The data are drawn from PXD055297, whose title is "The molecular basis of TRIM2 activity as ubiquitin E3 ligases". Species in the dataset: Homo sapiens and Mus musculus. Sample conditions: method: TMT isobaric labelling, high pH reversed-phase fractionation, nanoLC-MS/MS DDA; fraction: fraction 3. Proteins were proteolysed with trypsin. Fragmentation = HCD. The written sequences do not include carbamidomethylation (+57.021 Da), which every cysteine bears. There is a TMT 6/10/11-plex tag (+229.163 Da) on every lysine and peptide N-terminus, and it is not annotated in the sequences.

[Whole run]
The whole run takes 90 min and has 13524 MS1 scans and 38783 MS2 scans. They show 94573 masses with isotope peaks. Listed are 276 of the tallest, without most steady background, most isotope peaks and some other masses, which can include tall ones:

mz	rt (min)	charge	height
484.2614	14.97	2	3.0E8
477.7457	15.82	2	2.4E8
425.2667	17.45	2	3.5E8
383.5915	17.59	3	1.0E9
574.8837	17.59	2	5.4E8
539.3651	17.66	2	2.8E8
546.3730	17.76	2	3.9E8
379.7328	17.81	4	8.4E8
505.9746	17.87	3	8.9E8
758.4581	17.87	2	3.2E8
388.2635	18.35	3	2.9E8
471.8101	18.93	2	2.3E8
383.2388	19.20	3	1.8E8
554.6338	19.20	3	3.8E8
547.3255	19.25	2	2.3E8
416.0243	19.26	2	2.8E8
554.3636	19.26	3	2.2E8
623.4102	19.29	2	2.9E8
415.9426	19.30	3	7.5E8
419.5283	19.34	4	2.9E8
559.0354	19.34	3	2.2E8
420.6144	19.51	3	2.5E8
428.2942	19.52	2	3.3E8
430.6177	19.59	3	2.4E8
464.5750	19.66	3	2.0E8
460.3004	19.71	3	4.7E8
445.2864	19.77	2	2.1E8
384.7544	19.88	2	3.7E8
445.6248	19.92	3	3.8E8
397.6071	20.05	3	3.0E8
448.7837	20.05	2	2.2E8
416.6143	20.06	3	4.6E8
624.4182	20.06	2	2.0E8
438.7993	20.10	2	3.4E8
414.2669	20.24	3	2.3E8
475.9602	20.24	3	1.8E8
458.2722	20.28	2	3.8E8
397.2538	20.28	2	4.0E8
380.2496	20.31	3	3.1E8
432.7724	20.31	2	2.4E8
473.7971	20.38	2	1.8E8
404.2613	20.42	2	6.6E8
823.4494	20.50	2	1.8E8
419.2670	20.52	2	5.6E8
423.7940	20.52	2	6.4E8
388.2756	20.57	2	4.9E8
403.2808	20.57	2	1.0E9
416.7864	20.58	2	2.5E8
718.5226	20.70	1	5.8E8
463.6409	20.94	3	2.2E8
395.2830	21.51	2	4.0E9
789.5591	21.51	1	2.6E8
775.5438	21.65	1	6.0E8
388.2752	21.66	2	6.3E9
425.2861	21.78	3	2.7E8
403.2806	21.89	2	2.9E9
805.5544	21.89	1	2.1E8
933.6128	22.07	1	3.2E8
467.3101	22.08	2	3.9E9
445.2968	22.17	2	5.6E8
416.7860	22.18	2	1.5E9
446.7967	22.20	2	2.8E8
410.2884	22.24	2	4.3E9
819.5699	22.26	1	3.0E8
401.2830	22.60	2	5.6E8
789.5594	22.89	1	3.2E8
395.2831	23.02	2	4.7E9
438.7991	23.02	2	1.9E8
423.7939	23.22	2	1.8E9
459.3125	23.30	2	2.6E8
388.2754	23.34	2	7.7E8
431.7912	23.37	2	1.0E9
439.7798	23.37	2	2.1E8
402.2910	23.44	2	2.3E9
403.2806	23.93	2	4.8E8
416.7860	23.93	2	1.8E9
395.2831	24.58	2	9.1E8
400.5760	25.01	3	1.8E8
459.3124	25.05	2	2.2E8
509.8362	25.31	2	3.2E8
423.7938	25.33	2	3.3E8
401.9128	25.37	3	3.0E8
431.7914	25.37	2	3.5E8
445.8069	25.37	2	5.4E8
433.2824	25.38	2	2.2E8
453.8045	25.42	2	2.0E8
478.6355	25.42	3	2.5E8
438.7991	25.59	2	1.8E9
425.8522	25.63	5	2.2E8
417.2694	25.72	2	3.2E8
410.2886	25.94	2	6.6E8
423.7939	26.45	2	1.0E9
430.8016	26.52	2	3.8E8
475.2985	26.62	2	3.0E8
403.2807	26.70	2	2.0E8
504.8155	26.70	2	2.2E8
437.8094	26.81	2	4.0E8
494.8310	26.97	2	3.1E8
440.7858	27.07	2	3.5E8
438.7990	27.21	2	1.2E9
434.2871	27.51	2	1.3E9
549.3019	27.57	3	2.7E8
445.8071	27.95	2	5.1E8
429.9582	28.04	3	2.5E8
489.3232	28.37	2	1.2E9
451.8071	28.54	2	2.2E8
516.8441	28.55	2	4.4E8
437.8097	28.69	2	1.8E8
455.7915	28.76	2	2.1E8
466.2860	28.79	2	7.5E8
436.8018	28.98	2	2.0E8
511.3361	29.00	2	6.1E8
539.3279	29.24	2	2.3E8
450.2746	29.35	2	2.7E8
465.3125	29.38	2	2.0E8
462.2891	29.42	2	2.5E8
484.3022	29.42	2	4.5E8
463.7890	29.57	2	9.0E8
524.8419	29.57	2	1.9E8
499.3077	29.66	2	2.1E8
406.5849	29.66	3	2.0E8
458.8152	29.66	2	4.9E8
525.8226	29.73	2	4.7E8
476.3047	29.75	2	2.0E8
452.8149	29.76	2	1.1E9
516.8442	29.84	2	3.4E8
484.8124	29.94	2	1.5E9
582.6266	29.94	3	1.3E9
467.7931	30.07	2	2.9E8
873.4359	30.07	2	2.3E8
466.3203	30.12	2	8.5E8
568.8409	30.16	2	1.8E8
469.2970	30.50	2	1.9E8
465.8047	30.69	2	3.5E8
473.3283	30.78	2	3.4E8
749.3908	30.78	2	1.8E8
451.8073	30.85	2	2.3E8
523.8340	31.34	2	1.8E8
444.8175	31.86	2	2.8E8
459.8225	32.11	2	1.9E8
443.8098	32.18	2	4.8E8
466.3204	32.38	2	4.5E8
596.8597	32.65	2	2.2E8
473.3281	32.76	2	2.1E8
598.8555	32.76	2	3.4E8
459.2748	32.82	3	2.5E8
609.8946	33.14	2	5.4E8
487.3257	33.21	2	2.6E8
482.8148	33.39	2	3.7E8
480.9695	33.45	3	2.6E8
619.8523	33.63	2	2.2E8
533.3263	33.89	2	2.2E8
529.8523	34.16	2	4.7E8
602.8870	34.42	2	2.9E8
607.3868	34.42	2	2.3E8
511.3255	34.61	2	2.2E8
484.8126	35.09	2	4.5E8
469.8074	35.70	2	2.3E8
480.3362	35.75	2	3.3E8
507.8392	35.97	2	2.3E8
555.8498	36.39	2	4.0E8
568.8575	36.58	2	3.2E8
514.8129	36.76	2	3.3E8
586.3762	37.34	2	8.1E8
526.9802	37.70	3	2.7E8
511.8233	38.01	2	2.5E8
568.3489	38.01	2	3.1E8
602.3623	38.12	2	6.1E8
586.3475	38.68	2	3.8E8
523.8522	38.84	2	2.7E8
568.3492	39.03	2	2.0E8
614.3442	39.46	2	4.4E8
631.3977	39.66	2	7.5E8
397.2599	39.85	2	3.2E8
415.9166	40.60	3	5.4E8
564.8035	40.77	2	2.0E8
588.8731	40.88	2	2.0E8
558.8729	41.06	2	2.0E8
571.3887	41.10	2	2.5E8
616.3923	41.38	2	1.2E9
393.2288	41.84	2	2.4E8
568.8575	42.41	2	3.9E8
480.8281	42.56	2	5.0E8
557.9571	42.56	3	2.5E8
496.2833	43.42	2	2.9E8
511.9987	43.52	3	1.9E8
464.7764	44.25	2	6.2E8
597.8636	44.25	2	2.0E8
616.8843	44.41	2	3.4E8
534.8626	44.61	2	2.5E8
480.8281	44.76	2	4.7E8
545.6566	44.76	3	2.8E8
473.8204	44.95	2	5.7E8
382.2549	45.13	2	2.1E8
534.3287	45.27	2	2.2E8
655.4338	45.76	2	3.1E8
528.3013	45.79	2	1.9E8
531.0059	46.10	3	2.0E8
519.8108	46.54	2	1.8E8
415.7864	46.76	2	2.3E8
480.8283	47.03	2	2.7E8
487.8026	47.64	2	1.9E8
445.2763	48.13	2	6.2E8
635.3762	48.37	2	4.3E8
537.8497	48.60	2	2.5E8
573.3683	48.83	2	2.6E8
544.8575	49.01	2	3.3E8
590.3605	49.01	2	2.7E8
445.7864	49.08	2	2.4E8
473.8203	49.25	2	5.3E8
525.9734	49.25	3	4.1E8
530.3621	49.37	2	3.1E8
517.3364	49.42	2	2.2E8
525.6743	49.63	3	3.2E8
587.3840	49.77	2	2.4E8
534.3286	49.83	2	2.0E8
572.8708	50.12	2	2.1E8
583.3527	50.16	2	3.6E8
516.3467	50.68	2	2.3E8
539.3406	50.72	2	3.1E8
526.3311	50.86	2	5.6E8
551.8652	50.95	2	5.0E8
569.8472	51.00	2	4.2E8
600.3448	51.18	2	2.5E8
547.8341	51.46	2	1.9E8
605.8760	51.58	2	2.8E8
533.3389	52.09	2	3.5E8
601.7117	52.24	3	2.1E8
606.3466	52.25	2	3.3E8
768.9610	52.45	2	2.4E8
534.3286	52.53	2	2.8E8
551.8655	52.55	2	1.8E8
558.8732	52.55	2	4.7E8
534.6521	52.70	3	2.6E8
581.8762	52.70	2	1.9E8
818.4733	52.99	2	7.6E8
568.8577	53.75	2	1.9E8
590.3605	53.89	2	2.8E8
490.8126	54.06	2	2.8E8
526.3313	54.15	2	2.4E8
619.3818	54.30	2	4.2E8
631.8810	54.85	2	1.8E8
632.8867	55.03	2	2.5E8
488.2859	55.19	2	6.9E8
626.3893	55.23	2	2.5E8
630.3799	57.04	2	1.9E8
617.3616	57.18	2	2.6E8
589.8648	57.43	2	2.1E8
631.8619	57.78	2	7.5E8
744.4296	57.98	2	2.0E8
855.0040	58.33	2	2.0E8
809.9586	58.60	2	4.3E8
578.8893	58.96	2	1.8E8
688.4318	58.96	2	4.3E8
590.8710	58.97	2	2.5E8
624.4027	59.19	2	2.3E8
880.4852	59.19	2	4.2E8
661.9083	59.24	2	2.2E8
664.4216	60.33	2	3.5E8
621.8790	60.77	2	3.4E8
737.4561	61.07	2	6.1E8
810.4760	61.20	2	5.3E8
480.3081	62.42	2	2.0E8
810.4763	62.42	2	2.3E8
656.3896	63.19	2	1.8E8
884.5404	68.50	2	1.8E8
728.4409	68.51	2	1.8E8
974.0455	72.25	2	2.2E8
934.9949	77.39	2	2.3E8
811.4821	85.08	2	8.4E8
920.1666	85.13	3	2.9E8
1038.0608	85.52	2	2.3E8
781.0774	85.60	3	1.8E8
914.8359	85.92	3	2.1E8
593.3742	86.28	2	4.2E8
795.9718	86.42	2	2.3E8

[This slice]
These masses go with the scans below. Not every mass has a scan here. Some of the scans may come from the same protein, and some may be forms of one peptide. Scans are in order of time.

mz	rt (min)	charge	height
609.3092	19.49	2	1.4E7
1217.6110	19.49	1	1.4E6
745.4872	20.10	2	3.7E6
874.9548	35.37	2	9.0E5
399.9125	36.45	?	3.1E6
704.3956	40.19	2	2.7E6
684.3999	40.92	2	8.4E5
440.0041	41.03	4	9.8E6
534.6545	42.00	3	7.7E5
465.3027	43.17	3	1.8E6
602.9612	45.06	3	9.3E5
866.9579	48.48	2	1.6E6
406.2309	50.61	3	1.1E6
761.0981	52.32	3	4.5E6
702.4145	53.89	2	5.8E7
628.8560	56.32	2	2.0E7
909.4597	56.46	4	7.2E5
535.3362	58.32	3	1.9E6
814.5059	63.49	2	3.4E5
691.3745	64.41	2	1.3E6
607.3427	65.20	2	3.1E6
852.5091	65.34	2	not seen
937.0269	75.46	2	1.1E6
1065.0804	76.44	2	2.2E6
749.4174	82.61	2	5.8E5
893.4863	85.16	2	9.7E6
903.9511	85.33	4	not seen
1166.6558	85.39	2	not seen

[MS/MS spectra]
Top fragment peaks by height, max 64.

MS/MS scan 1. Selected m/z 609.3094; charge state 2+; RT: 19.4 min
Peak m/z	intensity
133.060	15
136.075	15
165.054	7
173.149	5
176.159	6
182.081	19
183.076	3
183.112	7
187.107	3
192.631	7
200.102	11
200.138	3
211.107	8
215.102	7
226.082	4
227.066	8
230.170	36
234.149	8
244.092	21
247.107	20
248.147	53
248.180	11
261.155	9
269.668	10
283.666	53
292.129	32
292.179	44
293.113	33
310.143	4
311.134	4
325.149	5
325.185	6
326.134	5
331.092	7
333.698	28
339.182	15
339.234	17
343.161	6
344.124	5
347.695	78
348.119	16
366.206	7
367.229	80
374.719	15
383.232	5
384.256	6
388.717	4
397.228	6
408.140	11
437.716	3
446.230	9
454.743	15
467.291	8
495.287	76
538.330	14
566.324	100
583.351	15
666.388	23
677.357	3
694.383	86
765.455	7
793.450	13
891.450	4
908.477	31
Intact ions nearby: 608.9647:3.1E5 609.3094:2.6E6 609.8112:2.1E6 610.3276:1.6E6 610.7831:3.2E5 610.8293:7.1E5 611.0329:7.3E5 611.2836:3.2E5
Peak labels: y1 at 182.081, y2 at 310.143, b1 at 367.229, b2 at 495.287, b3 at 566.324, b4 at 694.383, b4^2 at 347.695, b5 at 793.450, b5^2 at 397.228, b6 at 908.477, b6^2 at 454.743, y2-H2O at 292.129, y2-NH3 at 293.113, y3-NH3 at 408.140, b4-NH3 at 677.357, b4-NH3^2 at 339.182, b5-NH3^2 at 388.717, b6-NH3 at 891.450, b6-NH3^2 at 446.230, a1 at 339.234, a2 at 467.291, a3 at 538.330, a4 at 666.388, a5 at 765.455, internal-VD-CO at 187.107, internal-QA at 200.102, internal-VD at 215.102, internal-DQ at 244.092, internal-QVD at 343.161, imm. Y at 136.075, intact tag at 230.170
Putative peptide: HQAQVDQY
Assignment confidence: 99%
Close rivals: none close

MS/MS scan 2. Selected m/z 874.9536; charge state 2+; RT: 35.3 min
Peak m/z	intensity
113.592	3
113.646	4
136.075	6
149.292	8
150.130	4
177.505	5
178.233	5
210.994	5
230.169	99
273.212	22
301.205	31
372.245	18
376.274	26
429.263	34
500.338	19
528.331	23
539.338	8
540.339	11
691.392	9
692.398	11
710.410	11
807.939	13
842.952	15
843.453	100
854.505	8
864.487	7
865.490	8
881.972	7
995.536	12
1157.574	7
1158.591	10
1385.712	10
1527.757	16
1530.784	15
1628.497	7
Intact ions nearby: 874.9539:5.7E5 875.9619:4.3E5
Peak labels: y1 at 376.274, y2 at 539.338, b1 at 301.205, b2 at 372.245, b3 at 429.263, b4 at 528.331, b5 at 691.392, y8-CH4SO at 1157.574, a1 at 273.212, a4 at 500.338, precursor-CH4SO^2 at 842.952, imm. Y at 136.075, intact tag at 230.169
Putative peptide: AAGVYSNM[Oxidation]GNYK
Assignment confidence: 99%
Close rivals: none close

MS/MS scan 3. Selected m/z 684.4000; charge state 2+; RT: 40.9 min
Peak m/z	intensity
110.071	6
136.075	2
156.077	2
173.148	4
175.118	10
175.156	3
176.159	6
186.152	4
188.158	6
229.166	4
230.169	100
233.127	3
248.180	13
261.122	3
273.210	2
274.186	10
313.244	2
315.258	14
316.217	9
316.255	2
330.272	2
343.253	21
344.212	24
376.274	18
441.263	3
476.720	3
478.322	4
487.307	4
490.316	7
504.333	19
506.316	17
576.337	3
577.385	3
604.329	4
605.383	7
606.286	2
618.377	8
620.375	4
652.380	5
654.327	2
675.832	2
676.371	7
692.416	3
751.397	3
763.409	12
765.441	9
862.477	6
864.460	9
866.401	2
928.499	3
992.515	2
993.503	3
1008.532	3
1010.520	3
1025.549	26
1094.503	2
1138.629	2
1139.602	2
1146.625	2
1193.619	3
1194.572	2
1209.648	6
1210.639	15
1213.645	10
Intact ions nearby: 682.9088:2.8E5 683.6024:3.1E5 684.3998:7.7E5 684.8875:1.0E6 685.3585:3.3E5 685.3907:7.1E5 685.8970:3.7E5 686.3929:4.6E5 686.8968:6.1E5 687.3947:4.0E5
Peak labels: y1 at 376.274, y2 at 504.333, y4 at 676.371, y5 at 763.409, y6 at 862.477, y7 at 1025.549, b1 at 343.253, b2 at 506.316, b3 at 605.383, b4 at 692.416, b6 at 864.460, b7 at 992.515, y2-NH3 at 487.307, a1 at 315.258, a2 at 478.322, a3 at 577.385, imm. Y at 136.075, intact tag at 230.169
Putative peptide: IYVSGDQK
Assignment confidence: 99%
Close rivals: none close

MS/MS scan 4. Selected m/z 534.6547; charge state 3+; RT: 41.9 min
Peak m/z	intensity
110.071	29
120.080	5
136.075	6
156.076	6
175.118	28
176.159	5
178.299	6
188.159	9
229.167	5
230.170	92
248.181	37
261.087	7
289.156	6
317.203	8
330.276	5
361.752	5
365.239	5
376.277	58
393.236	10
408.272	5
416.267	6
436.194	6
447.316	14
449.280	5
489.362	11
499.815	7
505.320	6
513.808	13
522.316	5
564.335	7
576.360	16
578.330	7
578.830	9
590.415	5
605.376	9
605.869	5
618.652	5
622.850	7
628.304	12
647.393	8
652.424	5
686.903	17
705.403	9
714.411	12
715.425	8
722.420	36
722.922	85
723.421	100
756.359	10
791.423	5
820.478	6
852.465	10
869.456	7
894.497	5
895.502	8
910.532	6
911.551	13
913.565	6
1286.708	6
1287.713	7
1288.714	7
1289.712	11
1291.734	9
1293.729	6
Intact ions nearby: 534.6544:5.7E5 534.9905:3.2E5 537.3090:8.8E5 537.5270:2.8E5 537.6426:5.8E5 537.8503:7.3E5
Peak labels: y1 at 376.277, y2 at 447.316, y3 at 576.360, y4 at 705.403, y5 at 852.465, y6^2 at 605.376, b1 at 393.236, b4^2 at 513.808, b5^2 at 578.330, a1 at 365.239, imm. F at 120.080, imm. Y at 136.075, intact tag at 230.170, b5^2 isotope at 578.830
Putative peptide: YKFEEAK
Assignment confidence: 99%
Close rivals: none close

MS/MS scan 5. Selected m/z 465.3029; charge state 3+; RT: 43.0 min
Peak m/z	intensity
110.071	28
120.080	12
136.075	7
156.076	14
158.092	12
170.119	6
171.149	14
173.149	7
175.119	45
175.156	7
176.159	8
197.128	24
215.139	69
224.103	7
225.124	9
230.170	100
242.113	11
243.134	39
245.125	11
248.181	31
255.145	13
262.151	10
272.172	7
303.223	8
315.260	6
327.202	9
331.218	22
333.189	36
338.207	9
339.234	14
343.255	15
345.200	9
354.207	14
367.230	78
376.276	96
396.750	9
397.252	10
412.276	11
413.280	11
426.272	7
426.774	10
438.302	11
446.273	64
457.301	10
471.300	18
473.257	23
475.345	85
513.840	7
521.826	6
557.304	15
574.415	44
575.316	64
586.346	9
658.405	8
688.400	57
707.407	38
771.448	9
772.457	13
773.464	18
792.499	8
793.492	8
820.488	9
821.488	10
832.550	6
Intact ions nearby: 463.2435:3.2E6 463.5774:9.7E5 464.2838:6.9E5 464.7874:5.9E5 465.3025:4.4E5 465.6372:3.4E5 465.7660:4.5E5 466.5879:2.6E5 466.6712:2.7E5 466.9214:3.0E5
Peak labels: y1 at 376.276, y2 at 475.345, y3 at 574.415, b1 at 367.230, b5 at 707.407, b5^2 at 354.207, b6 at 820.488, b5-H2O^2 at 345.200, a1 at 339.234, a2 at 438.302, a6 at 792.499, internal-PSG-H2O at 224.103, internal-PSG at 242.113, imm. H at 110.071, intact tag at 230.170
Putative peptide: HVPSGIVVK
Assignment confidence: 95%
Close rivals: none close

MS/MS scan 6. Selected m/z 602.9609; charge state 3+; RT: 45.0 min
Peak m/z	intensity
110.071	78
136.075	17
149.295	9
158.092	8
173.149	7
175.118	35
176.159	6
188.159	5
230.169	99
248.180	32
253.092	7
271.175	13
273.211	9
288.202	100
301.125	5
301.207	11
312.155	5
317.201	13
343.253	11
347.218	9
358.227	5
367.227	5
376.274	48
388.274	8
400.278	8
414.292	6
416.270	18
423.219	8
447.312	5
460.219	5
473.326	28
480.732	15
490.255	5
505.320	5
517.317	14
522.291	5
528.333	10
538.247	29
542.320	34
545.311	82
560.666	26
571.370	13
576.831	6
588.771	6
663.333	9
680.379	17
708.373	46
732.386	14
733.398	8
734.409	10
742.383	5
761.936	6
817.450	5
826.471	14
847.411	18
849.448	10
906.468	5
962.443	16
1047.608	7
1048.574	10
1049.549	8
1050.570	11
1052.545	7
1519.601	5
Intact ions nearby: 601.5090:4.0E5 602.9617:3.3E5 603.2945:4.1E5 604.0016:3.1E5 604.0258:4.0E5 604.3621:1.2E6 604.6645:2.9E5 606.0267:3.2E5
Peak labels: y1 at 175.118, y2 at 288.202, y4 at 490.255, y6 at 732.386, y7 at 847.411, y8 at 962.443, b1 at 317.201, b2 at 416.270, b3 at 545.311, b4 at 708.373, b5^2 at 423.219, b6^2 at 480.732, b7^2 at 538.247, y1-NH3 at 158.092, y2-NH3 at 271.175, a2 at 388.274, a3 at 517.317, a4 at 680.379, internal-HD at 253.092, internal-YH at 301.125, imm. H at 110.071, imm. Y at 136.075, intact tag at 230.169
Putative peptide: SVEYHDDELSDLR
Assignment confidence: 99%
Close rivals: none close

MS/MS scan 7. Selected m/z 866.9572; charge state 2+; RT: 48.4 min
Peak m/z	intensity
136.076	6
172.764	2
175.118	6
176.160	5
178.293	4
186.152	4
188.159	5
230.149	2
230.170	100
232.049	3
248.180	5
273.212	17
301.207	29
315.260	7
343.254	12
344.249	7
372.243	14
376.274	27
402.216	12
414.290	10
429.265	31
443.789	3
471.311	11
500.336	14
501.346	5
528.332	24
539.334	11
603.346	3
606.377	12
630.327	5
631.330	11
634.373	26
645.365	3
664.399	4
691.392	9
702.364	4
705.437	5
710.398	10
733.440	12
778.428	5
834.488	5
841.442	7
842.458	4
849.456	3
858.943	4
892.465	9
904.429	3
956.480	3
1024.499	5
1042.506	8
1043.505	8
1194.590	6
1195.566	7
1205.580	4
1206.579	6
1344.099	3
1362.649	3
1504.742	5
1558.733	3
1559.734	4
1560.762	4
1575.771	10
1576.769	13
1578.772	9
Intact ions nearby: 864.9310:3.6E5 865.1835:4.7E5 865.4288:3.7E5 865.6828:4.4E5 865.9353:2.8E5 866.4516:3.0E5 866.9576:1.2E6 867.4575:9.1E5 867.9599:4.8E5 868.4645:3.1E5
Relative to scan 2, the neutral mass is about 15.99 Da lighter. Shared peaks include that scan's b1, b2, b3, b4, b5, y1 and y2.
Peak labels: y1 at 376.274, y2 at 539.334, y4 at 710.398, y5 at 841.442, y7 at 1042.506, y8 at 1205.580, b1 at 301.207, b2 at 372.243, b3 at 429.265, b4 at 528.332, b5 at 691.392, b6 at 778.428, b7 at 892.465, y7-H2O at 1024.499, a1 at 273.212, a2 at 344.249, a4 at 500.336, imm. Y at 136.076, intact tag at 230.170, y7 isotope at 1043.505, y8 isotope at 1206.579
Putative peptide: AAGVYSNMGNYK
Assignment confidence: 99%
Close rivals: none close

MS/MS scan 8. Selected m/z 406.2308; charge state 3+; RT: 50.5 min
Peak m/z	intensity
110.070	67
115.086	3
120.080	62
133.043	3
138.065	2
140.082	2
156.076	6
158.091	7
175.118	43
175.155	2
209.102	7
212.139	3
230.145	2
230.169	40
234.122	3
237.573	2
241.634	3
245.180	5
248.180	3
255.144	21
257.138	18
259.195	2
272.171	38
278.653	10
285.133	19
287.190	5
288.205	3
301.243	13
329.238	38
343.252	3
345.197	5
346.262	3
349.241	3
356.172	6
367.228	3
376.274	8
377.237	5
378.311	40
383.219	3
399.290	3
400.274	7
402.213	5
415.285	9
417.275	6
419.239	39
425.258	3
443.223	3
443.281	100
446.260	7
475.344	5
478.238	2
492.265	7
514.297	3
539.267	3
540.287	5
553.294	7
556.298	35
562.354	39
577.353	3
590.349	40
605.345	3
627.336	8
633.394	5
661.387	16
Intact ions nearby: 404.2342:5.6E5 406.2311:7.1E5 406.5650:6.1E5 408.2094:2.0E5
Peak labels: y1 at 175.118, y2 at 272.171, y3 at 419.239, y4 at 556.298, y4^2 at 278.653, y5 at 627.336, b1 at 329.238, b2 at 443.281, b3 at 590.349, b4 at 661.387, y1-NH3 at 158.091, y2-NH3 at 255.144, y3-NH3 at 402.213, y4-NH3 at 539.267, a1 at 301.243, a2 at 415.285, a3 at 562.354, a4 at 633.394, internal-AH at 209.102, internal-HF-CO at 257.138, internal-HF at 285.133, internal-FAH at 356.172, imm. H at 110.070, imm. F at 120.080, intact tag at 230.169
Putative peptide: VNFAHFPR
Assignment confidence: 99%
Close rivals: none close

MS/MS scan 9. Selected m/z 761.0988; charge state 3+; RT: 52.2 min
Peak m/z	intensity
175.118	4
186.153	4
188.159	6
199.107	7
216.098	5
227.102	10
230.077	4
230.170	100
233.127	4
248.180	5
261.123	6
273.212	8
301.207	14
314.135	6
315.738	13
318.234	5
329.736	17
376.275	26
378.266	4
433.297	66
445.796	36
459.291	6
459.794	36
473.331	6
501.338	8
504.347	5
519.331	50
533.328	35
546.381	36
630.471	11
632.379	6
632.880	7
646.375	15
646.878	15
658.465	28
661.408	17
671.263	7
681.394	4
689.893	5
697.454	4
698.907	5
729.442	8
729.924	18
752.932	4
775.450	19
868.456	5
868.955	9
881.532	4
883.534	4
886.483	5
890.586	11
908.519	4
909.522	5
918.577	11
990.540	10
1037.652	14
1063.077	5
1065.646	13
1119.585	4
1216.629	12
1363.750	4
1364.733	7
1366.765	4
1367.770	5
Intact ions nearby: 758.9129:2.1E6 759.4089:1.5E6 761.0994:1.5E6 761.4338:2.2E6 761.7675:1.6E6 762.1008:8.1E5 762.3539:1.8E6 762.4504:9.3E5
Peak labels: y1 at 376.275, y2 at 433.297, y3 at 546.381, y4 at 661.408, y5 at 775.450, y7 at 990.540, y8 at 1119.585, y9 at 1216.629, b1 at 301.207, b2 at 658.465, b2^2 at 329.736, b3^2 at 378.266, b4 at 918.577, b4^2 at 459.794, b5 at 1065.646, b5^2 at 533.328, b7^2 at 646.375, b8^2 at 689.893, b11^2 at 868.456, y6-NH3 at 886.483, a1 at 273.212, a2 at 630.471, a4 at 890.586, a5 at 1037.652, internal-PE-CO at 199.107, internal-SQ at 216.098, internal-PE at 227.102, internal-ND at 230.077, internal-PY-CO at 233.127, internal-PY at 261.123, internal-PES at 314.135, internal-PESQND at 671.263, intact tag at 230.170, b7^2 isotope at 646.878, b11^2 isotope at 868.955
Putative peptide: AKPYFPESQNDIGK
Assignment confidence: 99%
Close rivals: none close

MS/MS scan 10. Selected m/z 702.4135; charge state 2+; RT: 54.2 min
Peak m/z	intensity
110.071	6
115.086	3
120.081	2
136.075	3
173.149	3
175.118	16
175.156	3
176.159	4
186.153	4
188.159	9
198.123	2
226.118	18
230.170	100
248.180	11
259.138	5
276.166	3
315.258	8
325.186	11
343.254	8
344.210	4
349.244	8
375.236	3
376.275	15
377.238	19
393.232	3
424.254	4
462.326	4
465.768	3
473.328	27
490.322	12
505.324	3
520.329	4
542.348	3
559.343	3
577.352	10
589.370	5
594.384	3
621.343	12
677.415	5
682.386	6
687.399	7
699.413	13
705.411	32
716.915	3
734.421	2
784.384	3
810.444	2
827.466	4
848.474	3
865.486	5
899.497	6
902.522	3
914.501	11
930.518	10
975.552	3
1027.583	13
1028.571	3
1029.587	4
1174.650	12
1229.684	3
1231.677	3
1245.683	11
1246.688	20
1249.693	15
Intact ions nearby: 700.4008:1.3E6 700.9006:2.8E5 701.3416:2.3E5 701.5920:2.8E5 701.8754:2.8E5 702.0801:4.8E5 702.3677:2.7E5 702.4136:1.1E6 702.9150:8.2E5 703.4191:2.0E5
Peak labels: y1 at 175.118, y2 at 276.166, y3 at 375.236, y6 at 699.413, y7 at 827.466, y8 at 914.501, y9 at 1027.583, b1 at 377.238, b2 at 490.322, b3 at 577.352, b4 at 705.411, b6 at 930.518, b7 at 1029.587, y2-NH3 at 259.138, y6-NH3 at 682.386, y7-NH3 at 810.444, b3-H2O at 559.343, b4-H2O at 687.399, a1 at 349.244, a2 at 462.326, a4 at 677.415, a6 at 902.522, internal-PQV at 325.186, internal-PQVV at 424.254, imm. F at 120.081, intact tag at 230.170
Putative peptide: FLSQPQVVTR
Assignment confidence: 99%
Close rivals: none close
Further peaks fit a co-eluting peptide: IYDLNKPEAEPK, charge 3, m/z 702.08; its peaks: y1 at 376.275, y2 at 473.328, b3 at 621.343, b4 at 734.421, b5 at 848.474, y6 at 899.497

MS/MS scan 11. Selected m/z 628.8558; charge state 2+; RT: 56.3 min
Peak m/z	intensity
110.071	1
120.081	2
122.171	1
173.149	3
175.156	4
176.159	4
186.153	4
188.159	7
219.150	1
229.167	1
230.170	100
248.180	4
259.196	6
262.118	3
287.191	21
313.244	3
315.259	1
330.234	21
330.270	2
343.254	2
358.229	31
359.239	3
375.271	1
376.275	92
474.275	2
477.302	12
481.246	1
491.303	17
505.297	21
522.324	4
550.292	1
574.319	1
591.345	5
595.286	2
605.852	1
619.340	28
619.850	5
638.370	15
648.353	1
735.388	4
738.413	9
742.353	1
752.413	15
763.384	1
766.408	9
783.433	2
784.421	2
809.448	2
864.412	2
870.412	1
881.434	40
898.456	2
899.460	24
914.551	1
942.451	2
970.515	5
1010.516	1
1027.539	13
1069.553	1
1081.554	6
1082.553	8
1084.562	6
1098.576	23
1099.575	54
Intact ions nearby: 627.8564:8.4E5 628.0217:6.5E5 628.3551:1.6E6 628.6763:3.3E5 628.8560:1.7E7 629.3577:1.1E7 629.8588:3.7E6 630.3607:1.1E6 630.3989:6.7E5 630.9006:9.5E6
Peak labels: y1 at 376.275, y2 at 491.303, y3 at 638.370, y4 at 752.413, y6 at 970.515, b1 at 287.191, b2 at 358.229, b3 at 505.297, b4 at 619.340, b5 at 766.408, b6 at 881.434, y2-NH3 at 474.275, y4-NH3 at 735.388, b6-NH3 at 864.412, a1 at 259.196, a2 at 330.234, a3 at 477.302, a4 at 591.345, a5 at 738.413, precursor-H2O^2 at 619.850, internal-FN at 262.118, imm. F at 120.081, intact tag at 230.170
Putative peptide: GAFNFDK
Assignment confidence: 99%
Close rivals: none close

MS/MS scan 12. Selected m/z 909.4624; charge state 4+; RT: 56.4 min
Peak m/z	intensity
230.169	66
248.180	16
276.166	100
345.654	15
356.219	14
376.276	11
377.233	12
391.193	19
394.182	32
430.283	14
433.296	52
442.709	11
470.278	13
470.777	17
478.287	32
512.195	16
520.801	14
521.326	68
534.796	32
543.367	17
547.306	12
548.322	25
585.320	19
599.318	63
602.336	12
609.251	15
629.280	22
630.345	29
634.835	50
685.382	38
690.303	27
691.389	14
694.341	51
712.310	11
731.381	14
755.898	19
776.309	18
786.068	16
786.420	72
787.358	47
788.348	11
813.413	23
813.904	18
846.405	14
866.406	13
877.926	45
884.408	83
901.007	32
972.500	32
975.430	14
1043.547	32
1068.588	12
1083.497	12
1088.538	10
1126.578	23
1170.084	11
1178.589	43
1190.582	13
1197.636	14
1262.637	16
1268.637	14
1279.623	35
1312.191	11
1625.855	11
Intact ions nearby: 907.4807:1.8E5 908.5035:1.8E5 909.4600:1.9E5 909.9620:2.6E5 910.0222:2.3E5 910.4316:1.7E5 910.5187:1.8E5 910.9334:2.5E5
Peak labels: y2 at 276.166, y3 at 391.193, y6 at 690.303, y6^2 at 345.654, y7 at 787.358, y7^2 at 394.182, y8 at 884.408, y8^2 at 442.709, y10 at 1083.497, y12 at 1279.623, b4^2 at 356.219, b6^2 at 470.278, b7 at 1068.588, b7^2 at 534.796, b8 at 1197.636, b8^2 at 599.318, b9^2 at 634.835, b11^2 at 755.898, b12^2 at 813.413, b13^2 at 877.926, b16^2 at 1178.589, b16^3 at 786.068, b19^2 at 1312.191, y8-H2O at 866.406, b16-NH3^2 at 1170.084, internal-PPSDD at 512.195, internal-EKD at 602.336, internal-PPPSDD at 609.251, intact tag at 230.169
Putative peptide: RVPEVEEEALEDEEKDPVAQPPPSDDTR
Assignment confidence: 99%
Close rivals: none close

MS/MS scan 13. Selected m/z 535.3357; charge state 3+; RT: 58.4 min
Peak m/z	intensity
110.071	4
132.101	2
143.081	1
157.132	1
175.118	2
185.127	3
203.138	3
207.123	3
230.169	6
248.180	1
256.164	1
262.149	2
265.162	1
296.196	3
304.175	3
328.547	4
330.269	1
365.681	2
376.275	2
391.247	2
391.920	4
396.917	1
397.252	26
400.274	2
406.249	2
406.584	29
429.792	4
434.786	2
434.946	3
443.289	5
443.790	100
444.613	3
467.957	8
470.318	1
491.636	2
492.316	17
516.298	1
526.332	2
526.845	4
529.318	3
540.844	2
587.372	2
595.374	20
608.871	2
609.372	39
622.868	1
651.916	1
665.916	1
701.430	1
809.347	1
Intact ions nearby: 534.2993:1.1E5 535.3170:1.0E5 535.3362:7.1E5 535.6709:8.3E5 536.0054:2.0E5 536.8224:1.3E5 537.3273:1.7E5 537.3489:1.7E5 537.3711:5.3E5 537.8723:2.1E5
Peak labels: y1 at 132.101, y2 at 203.138, b2 at 400.274, b3 at 529.318, b4^2 at 443.790, b5^2 at 492.316, b6^2 at 540.844, b7^2 at 609.372, b8^2 at 665.916, b9^2 at 701.430, y2-H2O at 185.127, y3-H2O at 256.164, b4-H2O^2 at 434.786, internal-AA at 143.081, imm. H at 110.071, intact tag at 230.169
Putative peptide: GLEKPPHLAAL
Assignment confidence: 99%
Close rivals: none close

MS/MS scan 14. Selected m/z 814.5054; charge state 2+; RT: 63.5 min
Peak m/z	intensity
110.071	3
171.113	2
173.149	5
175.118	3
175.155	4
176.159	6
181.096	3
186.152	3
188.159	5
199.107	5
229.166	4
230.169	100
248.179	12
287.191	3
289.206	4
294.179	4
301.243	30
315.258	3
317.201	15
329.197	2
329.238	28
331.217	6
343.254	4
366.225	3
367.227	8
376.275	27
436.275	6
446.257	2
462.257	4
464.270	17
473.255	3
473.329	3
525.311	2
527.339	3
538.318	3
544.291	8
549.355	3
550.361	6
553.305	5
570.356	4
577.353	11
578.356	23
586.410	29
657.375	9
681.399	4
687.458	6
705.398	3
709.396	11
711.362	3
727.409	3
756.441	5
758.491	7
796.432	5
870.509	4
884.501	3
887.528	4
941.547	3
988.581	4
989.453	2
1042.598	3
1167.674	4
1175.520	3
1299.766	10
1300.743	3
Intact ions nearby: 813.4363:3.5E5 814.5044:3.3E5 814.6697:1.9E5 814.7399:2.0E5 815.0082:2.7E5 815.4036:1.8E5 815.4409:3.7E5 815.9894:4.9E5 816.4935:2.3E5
Peak labels: y1 at 376.275, y3 at 586.410, y4 at 687.458, y5 at 758.491, y6 at 887.528, y7 at 988.581, y10 at 1299.766, b1 at 329.238, b3 at 527.339, b6 at 870.509, b7 at 941.547, b8 at 1042.598, a1 at 301.243, intact tag at 230.169
Putative peptide: VPTITEATPIK
Assignment confidence: 99%
Close rivals: none close

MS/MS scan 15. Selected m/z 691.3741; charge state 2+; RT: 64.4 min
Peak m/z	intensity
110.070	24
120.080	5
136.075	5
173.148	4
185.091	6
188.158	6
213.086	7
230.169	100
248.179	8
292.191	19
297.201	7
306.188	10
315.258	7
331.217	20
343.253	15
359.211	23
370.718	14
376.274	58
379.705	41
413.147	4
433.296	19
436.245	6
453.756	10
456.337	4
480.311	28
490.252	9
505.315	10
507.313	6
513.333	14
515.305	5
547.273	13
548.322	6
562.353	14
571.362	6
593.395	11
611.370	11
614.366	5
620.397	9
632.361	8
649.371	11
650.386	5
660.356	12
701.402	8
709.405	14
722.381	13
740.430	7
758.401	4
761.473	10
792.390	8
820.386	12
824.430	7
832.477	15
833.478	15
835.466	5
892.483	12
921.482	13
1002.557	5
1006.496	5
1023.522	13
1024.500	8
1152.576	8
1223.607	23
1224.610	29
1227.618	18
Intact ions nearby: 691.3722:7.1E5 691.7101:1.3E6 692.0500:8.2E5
Peak labels: y1 at 376.274, y2 at 562.353, y3 at 722.381, y4 at 835.466, y5 at 892.483, y6 at 1023.522, b1 at 359.211, b2 at 490.252, b3 at 547.273, b4 at 660.356, b5 at 820.386, y6-NH3 at 1006.496, a1 at 331.217, a4 at 632.361, a5 at 792.390, intact tag at 230.169
Putative peptide: EMGLCWK
Assignment confidence: 99%
Close rivals: none close

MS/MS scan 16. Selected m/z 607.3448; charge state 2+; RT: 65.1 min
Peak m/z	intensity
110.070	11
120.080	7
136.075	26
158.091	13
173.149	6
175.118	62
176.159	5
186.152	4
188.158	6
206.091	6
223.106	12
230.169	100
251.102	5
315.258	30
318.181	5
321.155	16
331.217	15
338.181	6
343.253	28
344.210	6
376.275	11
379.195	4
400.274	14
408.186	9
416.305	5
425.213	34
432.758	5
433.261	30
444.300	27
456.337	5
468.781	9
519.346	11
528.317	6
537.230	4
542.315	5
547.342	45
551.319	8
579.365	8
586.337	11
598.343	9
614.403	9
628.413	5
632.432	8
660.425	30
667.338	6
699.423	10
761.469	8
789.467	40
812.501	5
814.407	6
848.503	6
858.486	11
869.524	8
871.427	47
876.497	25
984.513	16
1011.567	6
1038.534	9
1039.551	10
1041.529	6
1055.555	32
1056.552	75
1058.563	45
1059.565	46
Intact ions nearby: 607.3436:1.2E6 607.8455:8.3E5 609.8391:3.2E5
Peak labels: y1 at 175.118, y2 at 338.181, y3 at 425.213, y5 at 667.338, y6 at 814.407, y7 at 871.427, b1 at 343.253, b2 at 400.274, b3 at 547.342, b4 at 660.425, b5 at 789.467, b6 at 876.497, y1-NH3 at 158.091, y2-NH3 at 321.155, y3-NH3 at 408.186, y4-NH3 at 537.230, b6-H2O at 858.486, a1 at 315.258, a3 at 519.346, a4 at 632.432, a5 at 761.469, a6 at 848.503, internal-SY-CO at 223.106, internal-SY at 251.102, internal-GFI at 318.181, imm. F at 120.080, imm. Y at 136.075, intact tag at 230.169
Putative peptide: IGFIESYR
Assignment confidence: 99%
Close rivals: none close

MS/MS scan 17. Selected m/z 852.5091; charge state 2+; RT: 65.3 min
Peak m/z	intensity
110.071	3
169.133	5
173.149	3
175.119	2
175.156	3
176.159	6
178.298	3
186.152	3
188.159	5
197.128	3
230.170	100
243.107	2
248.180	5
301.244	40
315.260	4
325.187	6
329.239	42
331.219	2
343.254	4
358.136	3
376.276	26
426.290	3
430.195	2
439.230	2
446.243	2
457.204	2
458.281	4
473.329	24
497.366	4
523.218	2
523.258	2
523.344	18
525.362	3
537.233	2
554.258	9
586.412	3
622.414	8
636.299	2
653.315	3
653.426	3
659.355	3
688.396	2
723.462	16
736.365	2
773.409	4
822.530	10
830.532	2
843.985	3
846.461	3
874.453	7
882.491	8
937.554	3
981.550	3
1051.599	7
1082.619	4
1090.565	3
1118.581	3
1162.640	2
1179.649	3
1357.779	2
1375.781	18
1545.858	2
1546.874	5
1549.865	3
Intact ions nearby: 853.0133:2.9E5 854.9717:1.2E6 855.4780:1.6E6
Peak labels: y1 at 376.276, y2 at 523.344, y3 at 622.414, y4 at 723.462, y5 at 822.530, y6 at 937.554, y7 at 1051.599, y8 at 1179.649, y10 at 1375.781, y10^2 at 688.396, b1 at 329.239, b2 at 426.290, b3 at 525.362, b4 at 653.426, b6 at 882.491, b7 at 981.550, b8 at 1082.619, y8-NH3 at 1162.640, y10-H2O at 1357.779, a1 at 301.244, a3 at 497.366, precursor-NH3^2 at 843.985, internal-PV-CO at 169.133, internal-PV at 197.128, internal-QN at 243.107, internal-PVQ at 325.187, internal-QND at 358.136, internal-NDVT at 430.195, internal-PVQN at 439.230, internal-VQND at 457.204, internal-PVQND at 554.258, intact tag at 230.170
Putative peptide: VPVQNDVTVFK
Assignment confidence: 99%
Close rivals: none close
Further peaks fit a co-eluting peptide: IDNSNTPFLPK, charge 2, m/z 852.49; its peaks: b2 at 458.281, y2 at 473.329, y3 at 586.412, b4 at 659.355, y5 at 830.532, b6 at 874.453

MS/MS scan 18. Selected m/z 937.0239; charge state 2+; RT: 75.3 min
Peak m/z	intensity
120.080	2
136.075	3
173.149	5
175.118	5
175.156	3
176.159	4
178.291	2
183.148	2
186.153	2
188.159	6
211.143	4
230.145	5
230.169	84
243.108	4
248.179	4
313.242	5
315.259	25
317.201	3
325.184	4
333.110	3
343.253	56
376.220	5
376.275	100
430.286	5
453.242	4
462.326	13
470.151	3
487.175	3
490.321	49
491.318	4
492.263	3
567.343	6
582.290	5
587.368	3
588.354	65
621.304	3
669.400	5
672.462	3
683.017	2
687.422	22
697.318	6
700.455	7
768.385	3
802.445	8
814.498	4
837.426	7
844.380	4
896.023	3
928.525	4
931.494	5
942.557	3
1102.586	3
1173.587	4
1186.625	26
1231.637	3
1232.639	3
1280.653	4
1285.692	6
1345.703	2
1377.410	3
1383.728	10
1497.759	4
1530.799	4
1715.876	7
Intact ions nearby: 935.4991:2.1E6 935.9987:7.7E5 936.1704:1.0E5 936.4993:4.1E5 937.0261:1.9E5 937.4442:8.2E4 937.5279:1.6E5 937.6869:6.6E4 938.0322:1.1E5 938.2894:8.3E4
Peak labels: y1 at 376.275, y3 at 588.354, y4 at 687.422, y5 at 802.445, y6 at 931.494, y8 at 1173.587, y10 at 1383.728, y11 at 1530.799, b1 at 343.253, b2 at 490.321, b3 at 587.368, b4 at 700.455, b5 at 814.498, b6 at 942.557, b8 at 1186.625, b9 at 1285.692, b11 at 1497.759, a1 at 315.259, a2 at 462.326, a4 at 672.462, internal-PL-CO at 183.148, internal-PL at 211.143, internal-NQ at 243.108, internal-PLN at 325.184, internal-PLNQ at 453.242, internal-NQED at 487.175, imm. F at 120.080, intact tag at 230.169
Putative peptide: LFPLNQEDVPDK
Assignment confidence: 99%
Close rivals: none close

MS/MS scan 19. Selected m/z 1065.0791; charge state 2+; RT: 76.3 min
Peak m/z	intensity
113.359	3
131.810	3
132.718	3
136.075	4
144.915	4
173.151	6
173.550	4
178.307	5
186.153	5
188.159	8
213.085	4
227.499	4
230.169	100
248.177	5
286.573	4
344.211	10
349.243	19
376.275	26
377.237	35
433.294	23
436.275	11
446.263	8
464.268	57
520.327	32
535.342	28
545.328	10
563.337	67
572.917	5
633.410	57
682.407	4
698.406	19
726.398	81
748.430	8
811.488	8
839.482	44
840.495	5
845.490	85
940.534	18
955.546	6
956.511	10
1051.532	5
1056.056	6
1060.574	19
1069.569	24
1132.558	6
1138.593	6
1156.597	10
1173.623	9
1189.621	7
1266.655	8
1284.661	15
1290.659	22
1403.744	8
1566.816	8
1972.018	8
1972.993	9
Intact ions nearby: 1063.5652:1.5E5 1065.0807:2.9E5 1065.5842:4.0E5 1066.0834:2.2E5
Peak labels: y1 at 376.275, y2 at 433.294, y3 at 520.327, y4 at 633.410, y5 at 748.430, y6 at 845.490, y8 at 1060.574, y9 at 1189.621, y10 at 1290.659, y11 at 1403.744, y12 at 1566.816, b1 at 377.237, b2 at 464.268, b3 at 563.337, b4 at 726.398, b5 at 839.482, b6 at 940.534, b7 at 1069.569, b8 at 1156.597, b9 at 1284.661, y7-H2O at 955.546, y7-NH3 at 956.511, b2-H2O at 446.263, b3-H2O at 545.328, b8-H2O at 1138.593, b9-H2O at 1266.655, a1 at 349.243, a2 at 436.275, a3 at 535.342, a4 at 698.406, a5 at 811.488, precursor-H2O^2 at 1056.056, internal-PD at 213.085, imm. Y at 136.075, intact tag at 230.169
Putative peptide: FSVYITESQPDLSGK
Assignment confidence: 99%
Close rivals: none close

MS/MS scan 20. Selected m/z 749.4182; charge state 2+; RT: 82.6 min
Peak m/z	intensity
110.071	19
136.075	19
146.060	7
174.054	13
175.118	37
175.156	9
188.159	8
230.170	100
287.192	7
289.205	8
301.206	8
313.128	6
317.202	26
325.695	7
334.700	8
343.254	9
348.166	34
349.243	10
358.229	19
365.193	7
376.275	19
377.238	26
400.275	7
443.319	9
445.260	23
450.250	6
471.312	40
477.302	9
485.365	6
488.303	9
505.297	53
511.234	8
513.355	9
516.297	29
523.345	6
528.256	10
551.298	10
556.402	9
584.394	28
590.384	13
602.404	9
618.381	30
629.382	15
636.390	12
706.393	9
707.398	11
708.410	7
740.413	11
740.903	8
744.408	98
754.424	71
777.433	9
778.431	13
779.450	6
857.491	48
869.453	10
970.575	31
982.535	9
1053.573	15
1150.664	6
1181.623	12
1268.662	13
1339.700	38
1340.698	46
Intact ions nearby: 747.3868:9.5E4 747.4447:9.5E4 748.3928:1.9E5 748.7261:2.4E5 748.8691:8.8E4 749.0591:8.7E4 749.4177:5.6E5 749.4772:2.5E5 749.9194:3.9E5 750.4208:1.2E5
Peak labels: y1 at 175.118, y2 at 365.193, y3 at 528.256, y5 at 754.424, y6 at 869.453, y7 at 982.535, y8 at 1053.573, y9 at 1181.623, b1 at 317.202, b2 at 445.260, b3 at 516.297, b4 at 629.382, b5 at 744.408, b6 at 857.491, b7 at 970.575, y2-NH3 at 348.166, y3-NH3 at 511.234, a1 at 289.205, a3 at 488.303, precursor-H2O^2 at 740.413, precursor-NH3^2 at 740.903, imm. Y at 136.075, intact tag at 230.170
Putative peptide: SQAIDLLYW[Trp->Kynurenin]R
Assignment confidence: 90%
Close rivals: none close

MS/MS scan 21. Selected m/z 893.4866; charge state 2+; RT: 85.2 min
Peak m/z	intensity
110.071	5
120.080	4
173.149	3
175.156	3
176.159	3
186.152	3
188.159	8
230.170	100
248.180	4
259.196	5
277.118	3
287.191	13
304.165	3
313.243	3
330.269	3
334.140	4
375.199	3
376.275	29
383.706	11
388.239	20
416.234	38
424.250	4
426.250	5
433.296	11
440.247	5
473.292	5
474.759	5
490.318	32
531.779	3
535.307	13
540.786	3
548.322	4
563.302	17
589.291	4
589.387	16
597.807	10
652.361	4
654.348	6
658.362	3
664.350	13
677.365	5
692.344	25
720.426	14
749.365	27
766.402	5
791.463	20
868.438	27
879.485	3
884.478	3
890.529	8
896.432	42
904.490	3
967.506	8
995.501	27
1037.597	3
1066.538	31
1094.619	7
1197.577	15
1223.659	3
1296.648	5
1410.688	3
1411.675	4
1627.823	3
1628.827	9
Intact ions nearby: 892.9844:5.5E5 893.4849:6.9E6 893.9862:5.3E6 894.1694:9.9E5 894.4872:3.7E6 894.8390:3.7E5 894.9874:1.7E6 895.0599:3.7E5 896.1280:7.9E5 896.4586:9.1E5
Peak labels: y1 at 376.275, y2 at 490.318, y3 at 589.387, y4 at 720.426, y5 at 791.463, y6 at 890.529, y7 at 1037.597, y8 at 1094.619, y9 at 1223.659, b1 at 287.191, b2 at 416.234, b3 at 563.302, b4 at 692.344, b5 at 749.365, b6 at 896.432, b7 at 995.501, b8 at 1066.538, b9 at 1197.577, b10 at 1296.648, b11 at 1410.688, y2-NH3 at 473.292, a1 at 259.196, a2 at 388.239, a3 at 535.307, a4 at 664.350, a6 at 868.438, a7 at 967.506, precursor-H2O^2 at 884.478, internal-EF at 277.118, internal-GFV at 304.165, internal-FEG at 334.140, internal-GFVA at 375.199, imm. F at 120.080, intact tag at 230.170
Putative peptide: GEFEGFVAMVNK
Assignment confidence: 99%
Close rivals: none close

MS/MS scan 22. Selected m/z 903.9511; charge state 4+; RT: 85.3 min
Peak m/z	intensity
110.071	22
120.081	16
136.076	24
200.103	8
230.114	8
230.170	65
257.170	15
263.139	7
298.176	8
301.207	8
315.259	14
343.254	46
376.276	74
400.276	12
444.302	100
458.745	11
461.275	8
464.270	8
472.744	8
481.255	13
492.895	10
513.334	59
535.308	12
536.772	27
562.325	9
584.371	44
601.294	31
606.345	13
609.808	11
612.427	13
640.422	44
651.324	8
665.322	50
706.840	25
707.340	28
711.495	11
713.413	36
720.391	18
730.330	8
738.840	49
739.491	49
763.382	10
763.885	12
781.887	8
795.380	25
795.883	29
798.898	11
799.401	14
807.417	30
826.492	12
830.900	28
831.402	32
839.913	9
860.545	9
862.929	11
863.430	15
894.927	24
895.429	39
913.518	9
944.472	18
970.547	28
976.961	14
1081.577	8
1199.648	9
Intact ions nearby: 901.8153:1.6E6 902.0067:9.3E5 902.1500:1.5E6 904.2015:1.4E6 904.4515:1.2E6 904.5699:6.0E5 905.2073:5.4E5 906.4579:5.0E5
Peak labels: y1 at 376.276, y2 at 513.334, y2^2 at 257.170, y3 at 584.371, y4 at 713.413, y5 at 826.492, y7 at 970.547, y9 at 1199.648, b1 at 301.207, b2 at 464.270, b3 at 535.308, b4 at 606.345, b5 at 720.391, b6 at 807.417, b7 at 944.472, b7^2 at 472.744, b8^2 at 536.772, b9^2 at 601.294, b10^2 at 665.322, b11^2 at 738.840, b12^2 at 795.380, b13^2 at 830.900, b14^2 at 894.927, y8-NH3 at 1081.577, b11-NH3^2 at 730.330, internal-AQ at 200.103, internal-TQ at 230.114, internal-YV at 263.139, imm. H at 110.071, imm. F at 120.081, imm. Y at 136.076, intact tag at 230.170, b12^2 isotope at 795.883, b13^2 isotope at 831.402, b14^2 isotope at 895.429
Putative peptide: AYAANSHQEQM[Oxidation]LAQYVESFTQGSIEAHK
Assignment confidence: 99%
Close rivals: none close

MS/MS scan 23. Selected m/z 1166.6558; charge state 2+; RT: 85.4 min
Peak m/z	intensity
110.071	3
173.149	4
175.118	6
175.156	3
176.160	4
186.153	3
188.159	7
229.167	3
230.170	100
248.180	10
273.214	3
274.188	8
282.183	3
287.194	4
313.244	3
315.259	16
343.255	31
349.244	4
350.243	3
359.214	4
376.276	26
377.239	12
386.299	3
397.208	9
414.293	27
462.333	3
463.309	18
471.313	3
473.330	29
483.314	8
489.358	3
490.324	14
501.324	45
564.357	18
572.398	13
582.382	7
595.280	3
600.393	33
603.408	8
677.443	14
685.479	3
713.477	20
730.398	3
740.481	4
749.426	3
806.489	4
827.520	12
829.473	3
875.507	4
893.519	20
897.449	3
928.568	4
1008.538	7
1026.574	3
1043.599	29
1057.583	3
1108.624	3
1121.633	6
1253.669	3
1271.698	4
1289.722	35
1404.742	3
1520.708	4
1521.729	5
Peak labels: y1 at 376.276, y2 at 463.309, y3 at 564.357, y4 at 677.443, y5 at 806.489, y6 at 893.519, y7 at 1008.538, y8 at 1121.633, y10 at 1289.722, y11 at 1404.742, b1 at 343.255, b2 at 414.293, b3 at 501.324, b4 at 600.393, b5 at 713.477, b6 at 827.520, b7 at 928.568, b8 at 1043.599, y6-H2O at 875.507, y10-H2O at 1271.698, b3-H2O at 483.314, b4-H2O at 582.382, b8-NH3 at 1026.574, a1 at 315.259, a2 at 386.299, a3 at 473.330, a4 at 572.398, a5 at 685.479, internal-PAL at 282.183, internal-DPAL at 397.208, intact tag at 230.170
Putative peptide: LASVLNTDPALDSELTSK
Assignment confidence: 99%
Close rivals: none close

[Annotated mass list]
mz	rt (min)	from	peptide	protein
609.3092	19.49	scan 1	HQAQVDQY	Rtn1
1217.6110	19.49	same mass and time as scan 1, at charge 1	HQAQVDQY	Rtn1
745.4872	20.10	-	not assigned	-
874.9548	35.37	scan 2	AAGVYSNM[Oxidation]GNYK	Dpp3
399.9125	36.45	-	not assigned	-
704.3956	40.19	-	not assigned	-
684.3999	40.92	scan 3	IYVSGDQK	Cmas
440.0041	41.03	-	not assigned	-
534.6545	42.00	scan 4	YKFEEAK	Ank3
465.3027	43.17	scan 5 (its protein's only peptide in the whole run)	HVPSGIVVK	Mtrfr (rests on one peptide)
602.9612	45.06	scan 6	SVEYHDDELSDLR	Ank3
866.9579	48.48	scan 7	AAGVYSNMGNYK	Dpp3
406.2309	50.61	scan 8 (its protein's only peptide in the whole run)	VNFAHFPR	Lrrtm1 (rests on one peptide)
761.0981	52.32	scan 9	AKPYFPESQNDIGK	Ank3
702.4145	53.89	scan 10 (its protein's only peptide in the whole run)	FLSQPQVVTR	Syngr2 (rests on one peptide)
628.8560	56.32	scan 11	GAFNFDK	Dpp3
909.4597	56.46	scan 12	RVPEVEEEALEDEEKDPVAQPPPSDDTR	Sart1
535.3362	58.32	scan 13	GLEKPPHLAAL	Cmas
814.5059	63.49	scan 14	VPTITEATPIK	Ank3
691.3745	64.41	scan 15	EMGLCWK	Cmas
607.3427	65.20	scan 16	IGFIESYR	Dpp3
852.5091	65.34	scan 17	VPVQNDVTVFK	Ank3
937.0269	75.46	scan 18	LFPLNQEDVPDK	Eif2b1
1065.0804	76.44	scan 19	FSVYITESQPDLSGK	Eif2b1
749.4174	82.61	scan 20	SQAIDLLYW[Trp->Kynurenin]R	a variant or close relative of Rtn1
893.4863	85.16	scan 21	GEFEGFVAMVNK	Dpp3
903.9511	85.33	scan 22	AYAANSHQEQM[Oxidation]LAQYVESFTQGSIEAHK	Dpp3
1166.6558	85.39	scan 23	LASVLNTDPALDSELTSK	Dpp3

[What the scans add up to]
- Scans 1 and 20: 2 peptides of Reticulon-1 (Rtn1, Q8K0T0) or of its close relatives.
- Scans 2, 7, 11, 16, 21, 22 and 23: 6 peptides of Dipeptidyl peptidase 3 (Dpp3, Q99KK7). These scans cover residues 96-107, 216-233, 267-294, 312-319, 326-337 and 467-473 of its 738 residues.
- Scans 3, 13 and 15: 3 peptides of N-acylneuraminate cytidylyltransferase (Cmas, Q99KK2). These scans cover residues 36-46, 289-296 and 358-364 of its 432 residues.
- Scans 4, 6, 9, 14 and 17: 5 peptides of 480-kDa ankyrinG (Ank3, W6PPR4). These scans cover residues 1601-1611, 2041-2047, 2435-2447, 2769-2779 and 4219-4232 of its 4332 residues.
- Scans 18 and 19: 2 peptides of Translation initiation factor eIF2B subunit alpha (Eif2b1, Q99LC8). These scans cover residues 148-162 and 238-249 of its 305 residues.